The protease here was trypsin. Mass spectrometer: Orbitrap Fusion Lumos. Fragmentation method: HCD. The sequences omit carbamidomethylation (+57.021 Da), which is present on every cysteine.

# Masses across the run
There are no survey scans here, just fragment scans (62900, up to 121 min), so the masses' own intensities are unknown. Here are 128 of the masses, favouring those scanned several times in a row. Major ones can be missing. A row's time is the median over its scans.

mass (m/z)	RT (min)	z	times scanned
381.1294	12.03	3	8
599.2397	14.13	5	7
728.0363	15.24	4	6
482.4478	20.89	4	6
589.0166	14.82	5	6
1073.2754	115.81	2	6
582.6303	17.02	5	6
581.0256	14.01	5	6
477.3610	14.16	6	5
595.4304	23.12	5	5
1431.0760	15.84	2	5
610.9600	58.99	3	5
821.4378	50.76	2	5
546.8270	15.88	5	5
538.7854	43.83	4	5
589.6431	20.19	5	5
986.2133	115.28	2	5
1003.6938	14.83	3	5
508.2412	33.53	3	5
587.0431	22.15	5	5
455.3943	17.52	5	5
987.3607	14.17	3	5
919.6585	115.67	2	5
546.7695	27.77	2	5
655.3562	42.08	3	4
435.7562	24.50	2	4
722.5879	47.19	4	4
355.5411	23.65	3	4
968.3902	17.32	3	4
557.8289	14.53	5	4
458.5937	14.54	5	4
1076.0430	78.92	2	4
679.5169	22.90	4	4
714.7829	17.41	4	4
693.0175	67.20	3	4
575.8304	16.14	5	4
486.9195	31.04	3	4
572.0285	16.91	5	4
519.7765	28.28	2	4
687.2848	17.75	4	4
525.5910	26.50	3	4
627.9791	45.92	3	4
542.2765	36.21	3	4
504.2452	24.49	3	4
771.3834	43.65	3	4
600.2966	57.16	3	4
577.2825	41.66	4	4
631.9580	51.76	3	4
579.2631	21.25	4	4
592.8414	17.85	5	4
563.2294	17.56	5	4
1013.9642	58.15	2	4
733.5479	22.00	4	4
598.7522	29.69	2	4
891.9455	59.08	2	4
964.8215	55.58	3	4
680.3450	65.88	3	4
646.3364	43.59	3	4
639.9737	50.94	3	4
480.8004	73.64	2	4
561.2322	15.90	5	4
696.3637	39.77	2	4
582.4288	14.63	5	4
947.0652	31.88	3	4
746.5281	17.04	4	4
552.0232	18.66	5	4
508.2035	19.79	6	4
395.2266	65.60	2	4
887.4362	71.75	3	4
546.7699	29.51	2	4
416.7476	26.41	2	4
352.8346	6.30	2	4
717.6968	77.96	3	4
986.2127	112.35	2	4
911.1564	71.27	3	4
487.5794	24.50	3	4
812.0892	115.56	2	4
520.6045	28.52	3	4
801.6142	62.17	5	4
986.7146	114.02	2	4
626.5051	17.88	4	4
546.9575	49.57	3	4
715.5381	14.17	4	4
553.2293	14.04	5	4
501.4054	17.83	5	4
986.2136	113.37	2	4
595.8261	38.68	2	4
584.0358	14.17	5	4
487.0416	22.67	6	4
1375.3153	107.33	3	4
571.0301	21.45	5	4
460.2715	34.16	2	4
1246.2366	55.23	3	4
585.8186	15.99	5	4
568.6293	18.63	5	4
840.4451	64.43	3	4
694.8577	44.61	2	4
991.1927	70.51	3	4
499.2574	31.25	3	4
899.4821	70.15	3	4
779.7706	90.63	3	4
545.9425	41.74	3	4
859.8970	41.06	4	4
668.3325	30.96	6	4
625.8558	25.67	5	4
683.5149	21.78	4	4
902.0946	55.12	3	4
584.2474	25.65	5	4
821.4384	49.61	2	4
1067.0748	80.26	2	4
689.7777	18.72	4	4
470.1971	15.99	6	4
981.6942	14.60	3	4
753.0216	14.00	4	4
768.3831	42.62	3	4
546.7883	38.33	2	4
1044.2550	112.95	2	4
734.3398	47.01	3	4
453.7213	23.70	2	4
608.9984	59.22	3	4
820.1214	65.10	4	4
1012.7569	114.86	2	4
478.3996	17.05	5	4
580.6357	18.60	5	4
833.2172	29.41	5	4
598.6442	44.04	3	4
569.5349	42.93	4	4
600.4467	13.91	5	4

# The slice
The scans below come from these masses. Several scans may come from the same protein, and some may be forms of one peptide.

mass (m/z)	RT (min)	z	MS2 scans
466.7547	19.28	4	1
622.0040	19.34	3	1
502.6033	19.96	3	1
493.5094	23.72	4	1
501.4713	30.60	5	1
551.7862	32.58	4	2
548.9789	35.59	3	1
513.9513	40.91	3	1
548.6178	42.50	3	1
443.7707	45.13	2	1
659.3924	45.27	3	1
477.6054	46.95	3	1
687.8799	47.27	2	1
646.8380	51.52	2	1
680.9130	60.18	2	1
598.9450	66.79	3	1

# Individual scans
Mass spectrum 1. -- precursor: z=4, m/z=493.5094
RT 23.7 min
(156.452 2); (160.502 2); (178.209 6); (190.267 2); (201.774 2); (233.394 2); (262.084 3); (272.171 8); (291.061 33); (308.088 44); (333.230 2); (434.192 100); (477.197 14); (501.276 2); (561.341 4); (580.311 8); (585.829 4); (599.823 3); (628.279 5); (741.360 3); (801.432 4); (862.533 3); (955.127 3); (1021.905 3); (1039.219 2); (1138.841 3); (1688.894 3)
Candidate sequences: {"GYHGVNIAGTSLGGVNGNRK": "very likely"}
Fragment ions: [(580.31, "y_12^2"), (628.28, "b_6"), (801.43, "y_8"), (741.36, "b_7"), (501.28, "y_10^2")]

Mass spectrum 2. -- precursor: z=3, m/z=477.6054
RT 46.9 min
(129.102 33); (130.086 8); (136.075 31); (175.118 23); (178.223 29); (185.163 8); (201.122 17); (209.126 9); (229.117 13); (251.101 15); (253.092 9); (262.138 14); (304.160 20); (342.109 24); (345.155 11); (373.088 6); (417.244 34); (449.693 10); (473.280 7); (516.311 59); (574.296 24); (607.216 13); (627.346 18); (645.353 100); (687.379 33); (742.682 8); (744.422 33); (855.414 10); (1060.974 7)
Candidate sequences: {"TKSWALVEVLER": "near certain"}
Fragment ions: [(645.35, "y_5"), (516.31, "y_4"), (417.24, "y_3"), (687.38, "b_6"), (744.42, "y_6"), (574.30, "b_5"), (175.12, "y_1"), (304.16, "y_2"), (627.35, "y_5-18"), (201.12, "int. VE-28"), (229.12, "int. VE"), (345.16, "int. SWA"), (209.13, "y_3^2")]

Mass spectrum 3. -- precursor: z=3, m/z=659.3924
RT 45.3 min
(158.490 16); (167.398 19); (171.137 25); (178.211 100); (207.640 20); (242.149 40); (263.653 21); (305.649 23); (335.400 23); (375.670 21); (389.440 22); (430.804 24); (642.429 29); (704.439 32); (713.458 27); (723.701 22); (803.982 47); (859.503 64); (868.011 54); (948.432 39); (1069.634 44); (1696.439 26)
Candidate sequences: {"LQQGAAPLKENLAAAVLIR": "very likely"}
Fragment ions: [(859.50, "y_17-17^2"), (868.01, "y_17^2"), (803.98, "y_16^2"), (1069.63, "y_10"), (242.15, "b_2"), (704.44, "y_13^2"), (642.43, "y_6"), (713.46, "y_7")]

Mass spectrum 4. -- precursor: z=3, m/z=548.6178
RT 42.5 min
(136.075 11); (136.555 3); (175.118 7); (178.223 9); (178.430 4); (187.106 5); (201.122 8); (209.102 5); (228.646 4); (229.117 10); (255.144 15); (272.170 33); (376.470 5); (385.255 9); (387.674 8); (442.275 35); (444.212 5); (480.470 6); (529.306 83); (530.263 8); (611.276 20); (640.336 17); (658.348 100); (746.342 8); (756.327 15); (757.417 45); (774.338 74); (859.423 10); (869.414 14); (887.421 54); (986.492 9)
Candidate sequences: not identified

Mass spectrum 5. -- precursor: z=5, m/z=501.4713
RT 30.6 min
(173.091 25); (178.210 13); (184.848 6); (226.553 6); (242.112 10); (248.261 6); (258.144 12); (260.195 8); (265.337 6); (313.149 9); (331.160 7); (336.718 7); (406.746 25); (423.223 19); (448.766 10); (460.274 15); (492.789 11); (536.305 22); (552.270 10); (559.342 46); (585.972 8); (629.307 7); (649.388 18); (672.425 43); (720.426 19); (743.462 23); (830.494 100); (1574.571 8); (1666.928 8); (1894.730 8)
Candidate sequences: {"AKYTGTEQQHLKGNNIALIFEK": "toss-up"}
Fragment ions: [(536.31, "y_4"), (720.43, "y_6"), (423.22, "y_3"), (649.39, "y_5"), (258.14, "y_2-18"), (629.31, "b_11^2")]

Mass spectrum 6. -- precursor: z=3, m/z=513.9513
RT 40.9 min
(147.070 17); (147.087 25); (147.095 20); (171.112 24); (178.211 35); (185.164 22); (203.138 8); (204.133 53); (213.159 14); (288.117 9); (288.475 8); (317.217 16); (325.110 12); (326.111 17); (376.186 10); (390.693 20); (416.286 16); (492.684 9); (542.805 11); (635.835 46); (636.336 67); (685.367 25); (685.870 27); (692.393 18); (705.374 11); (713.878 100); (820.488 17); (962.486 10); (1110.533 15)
Candidate sequences: {"LGVGETYKFEVLGK": "near certain"}
Fragment ions: [(713.88, "y_13^2"), (636.34, "y_11^2 iso1"), (204.13, "y_2"), (635.84, "y_11^2"), (685.87, "y_12^2 iso1"), (685.37, "y_12^2"), (171.11, "b_2"), (185.16, "int. VL-28"), (692.39, "y_6"), (820.49, "y_7"), (416.29, "y_4"), (317.22, "y_3"), (213.16, "int. VL"), (542.81, "y_9^2"), (376.19, "int. FEV"), (288.12, "int. GET")]

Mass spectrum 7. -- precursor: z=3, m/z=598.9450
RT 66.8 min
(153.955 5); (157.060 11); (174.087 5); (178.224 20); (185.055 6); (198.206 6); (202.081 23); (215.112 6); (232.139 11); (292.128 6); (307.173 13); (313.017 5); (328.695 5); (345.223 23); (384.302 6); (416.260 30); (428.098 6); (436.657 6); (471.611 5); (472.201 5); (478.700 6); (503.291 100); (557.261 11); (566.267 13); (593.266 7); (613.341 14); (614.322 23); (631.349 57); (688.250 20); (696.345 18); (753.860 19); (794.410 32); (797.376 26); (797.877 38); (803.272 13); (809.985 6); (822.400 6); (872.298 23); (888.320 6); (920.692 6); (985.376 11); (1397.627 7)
Candidate sequences: {"[Acetyl]-QQDSHTHGIDMSALGR": "toss-up"}
Fragment ions: [(503.29, "y_5"), (416.26, "y_4"), (345.22, "y_3"), (232.14, "y_2"), (593.27, "precursor-17^3"), (215.11, "y_2-17")]

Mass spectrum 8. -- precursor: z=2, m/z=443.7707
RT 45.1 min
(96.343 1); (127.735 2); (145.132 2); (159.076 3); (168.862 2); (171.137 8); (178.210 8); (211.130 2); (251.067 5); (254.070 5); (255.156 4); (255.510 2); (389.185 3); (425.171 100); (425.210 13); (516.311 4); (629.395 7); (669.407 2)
Candidate sequences: {"TGVIDILR": "likely"}
Fragment ions: [(629.40, "y_5"), (516.31, "y_4"), (159.08, "b_2")]

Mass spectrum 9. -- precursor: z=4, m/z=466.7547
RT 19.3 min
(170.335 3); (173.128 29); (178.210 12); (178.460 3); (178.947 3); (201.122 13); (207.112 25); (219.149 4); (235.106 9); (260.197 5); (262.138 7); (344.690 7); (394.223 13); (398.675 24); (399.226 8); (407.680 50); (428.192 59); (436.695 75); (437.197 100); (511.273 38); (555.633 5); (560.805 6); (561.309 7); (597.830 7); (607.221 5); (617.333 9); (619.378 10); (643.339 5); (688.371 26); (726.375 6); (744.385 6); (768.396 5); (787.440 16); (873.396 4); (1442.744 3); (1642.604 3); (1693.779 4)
Candidate sequences: {"SLKEGQTVSFVAERGQK": "near certain"}
Fragment ions: [(511.27, "y_9^2"), (173.13, "a_2"), (688.37, "y_6"), (787.44, "y_7"), (394.22, "y_7^2"), (201.12, "b_2"), (617.33, "y_5"), (344.69, "y_6^2"), (561.31, "y_10^2 iso1"), (726.38, "b_7-18"), (560.81, "y_10^2"), (744.39, "b_7"), (643.34, "b_6"), (768.40, "y_14^2")]

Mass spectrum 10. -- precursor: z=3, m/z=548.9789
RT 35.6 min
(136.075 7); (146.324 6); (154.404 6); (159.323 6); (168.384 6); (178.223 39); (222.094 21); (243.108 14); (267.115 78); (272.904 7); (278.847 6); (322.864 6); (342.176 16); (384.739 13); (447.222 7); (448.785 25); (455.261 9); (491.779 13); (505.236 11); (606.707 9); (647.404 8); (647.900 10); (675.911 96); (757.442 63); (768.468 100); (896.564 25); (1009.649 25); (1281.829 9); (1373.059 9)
Candidate sequences: {"MYGGQVIKPGNIIVR": "very likely"}
Fragment ions: [(768.47, "y_7"), (675.91, "y_13^2"), (267.12, "a_2"), (757.44, "y_14^2"), (1009.65, "y_9"), (448.79, "y_8^2"), (896.56, "y_8"), (342.18, "int. GGQV"), (243.11, "int. GGQ"), (384.74, "y_7^2"), (647.40, "y_12^2"), (136.08, "Imm-Y")]

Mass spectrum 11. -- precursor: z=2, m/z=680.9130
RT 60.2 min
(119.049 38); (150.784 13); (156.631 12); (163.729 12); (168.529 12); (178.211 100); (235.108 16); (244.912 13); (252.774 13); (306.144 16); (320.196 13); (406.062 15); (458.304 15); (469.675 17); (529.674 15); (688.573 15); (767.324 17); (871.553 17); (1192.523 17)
Candidate sequences: {"AYAALGATVLLLGK": "toss-up"}
Fragment ions: [(871.55, "y_9"), (306.14, "b_3"), (235.11, "b_2")]

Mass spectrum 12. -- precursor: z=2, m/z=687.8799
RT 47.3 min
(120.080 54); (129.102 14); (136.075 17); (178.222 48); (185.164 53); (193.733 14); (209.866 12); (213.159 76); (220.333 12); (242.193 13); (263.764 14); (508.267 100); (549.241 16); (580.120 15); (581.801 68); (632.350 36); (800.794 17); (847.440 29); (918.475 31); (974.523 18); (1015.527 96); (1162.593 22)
Candidate sequences: {"IVFPANTPVNFR": "very likely"}
Fragment ions: [(508.27, "y_9^2"), (1015.53, "y_9"), (213.16, "b_2"), (581.80, "y_10^2"), (120.08, "Imm-F"), (185.16, "a_2"), (632.35, "y_5"), (918.48, "y_8"), (847.44, "y_7"), (1162.59, "y_10")]

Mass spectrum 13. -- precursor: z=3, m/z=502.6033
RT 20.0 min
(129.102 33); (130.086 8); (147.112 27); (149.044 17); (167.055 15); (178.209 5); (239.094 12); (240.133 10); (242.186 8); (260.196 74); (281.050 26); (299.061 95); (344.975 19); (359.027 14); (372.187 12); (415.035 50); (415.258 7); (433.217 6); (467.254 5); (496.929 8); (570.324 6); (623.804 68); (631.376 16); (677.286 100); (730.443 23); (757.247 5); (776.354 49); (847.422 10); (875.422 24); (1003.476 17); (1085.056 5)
Candidate sequences: {"RFEEDVVQKDIK": "near certain"}
Fragment ions: [(677.29, "b_5"), (260.20, "y_2"), (623.80, "b_10^2"), (776.35, "b_6"), (129.10, "y_1-18"), (147.11, "y_1"), (875.42, "b_7"), (730.44, "y_6"), (1003.48, "b_8"), (631.38, "y_5"), (372.19, "int. QKD"), (847.42, "a_7"), (130.09, "y_1-17"), (496.93, "precursor-17^3"), (242.19, "y_2-18"), (415.26, "y_7^2"), (433.22, "b_3")]

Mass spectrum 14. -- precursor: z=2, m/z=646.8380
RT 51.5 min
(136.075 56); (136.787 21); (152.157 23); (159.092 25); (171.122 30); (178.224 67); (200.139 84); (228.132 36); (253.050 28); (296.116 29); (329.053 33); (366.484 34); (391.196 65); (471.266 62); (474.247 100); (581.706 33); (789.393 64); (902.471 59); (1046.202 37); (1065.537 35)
Candidate sequences: {"NLYLSLDPAMR": "very likely"}
Fragment ions: [(474.25, "y_4"), (200.14, "a_2"), (391.20, "b_3"), (789.39, "y_7"), (902.47, "y_8"), (136.08, "Imm-Y"), (228.13, "b_2"), (1065.54, "y_9")]

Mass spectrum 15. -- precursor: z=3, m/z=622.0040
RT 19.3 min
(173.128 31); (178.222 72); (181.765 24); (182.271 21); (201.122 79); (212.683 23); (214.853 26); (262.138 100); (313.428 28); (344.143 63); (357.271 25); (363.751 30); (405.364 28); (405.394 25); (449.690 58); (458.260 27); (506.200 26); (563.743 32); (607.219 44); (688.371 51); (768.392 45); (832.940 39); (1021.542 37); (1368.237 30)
Same neutral mass as scan 9, in a different charge state and at about the same time. The peaks in common include scan 9's b_2, y_6 and y_14^2.
Candidate sequences: {"SLKEGQTVSFVAERGQK": "very likely"}
Fragment ions: [(201.12, "b_2"), (688.37, "y_6"), (768.39, "y_14^2"), (1021.54, "y_9"), (173.13, "a_2"), (458.26, "b_4")]

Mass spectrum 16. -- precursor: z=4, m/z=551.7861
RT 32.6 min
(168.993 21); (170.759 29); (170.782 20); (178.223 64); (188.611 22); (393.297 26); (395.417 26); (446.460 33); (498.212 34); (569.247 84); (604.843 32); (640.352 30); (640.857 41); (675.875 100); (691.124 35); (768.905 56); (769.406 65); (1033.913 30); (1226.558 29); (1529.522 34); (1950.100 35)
Candidate sequences: {"R[Methyl]LPLGGSRDEIAAEGVACYR": "long shot", "RLPLGGSR[Methyl]DEIAAEGVACYR": "long shot", "RLPLGGSRD[Methyl]EIAAEGVACYR": "long shot", "RLPLGGSRDE[Methyl]IAAEGVACYR": "long shot"}
Fragment ions under the best match: [(675.88, "b_13^2"), (569.25, "y_4"), (769.41, "b_15^2 iso1"), (768.91, "b_15^2"), (640.86, "b_12^2 iso1"), (498.21, "y_3"), (604.84, "b_11^2"), (640.35, "b_12^2")]

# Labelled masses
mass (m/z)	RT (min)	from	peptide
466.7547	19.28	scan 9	SLKEGQTVSFVAERGQK
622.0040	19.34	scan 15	SLKEGQTVSFVAERGQK
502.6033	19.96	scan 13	RFEEDVVQKDIK
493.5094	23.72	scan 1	GYHGVNIAGTSLGGVNGNRK
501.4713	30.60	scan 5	AKYTGTEQQHLKGNNIALIFEK (uncertain)
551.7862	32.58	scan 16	R[Methyl]LPLGGSRDEIAAEGVACYR (only a guess)
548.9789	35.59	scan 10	MYGGQVIKPGNIIVR
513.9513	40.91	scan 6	LGVGETYKFEVLGK
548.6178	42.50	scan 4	unlabelled
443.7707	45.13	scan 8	TGVIDILR (uncertain)
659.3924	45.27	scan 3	LQQGAAPLKENLAAAVLIR
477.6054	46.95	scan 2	TKSWALVEVLER
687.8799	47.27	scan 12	IVFPANTPVNFR
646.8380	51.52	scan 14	NLYLSLDPAMR
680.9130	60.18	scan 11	AYAALGATVLLLGK (uncertain)
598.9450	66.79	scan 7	[Acetyl]-QQDSHTHGIDMSALGR (uncertain)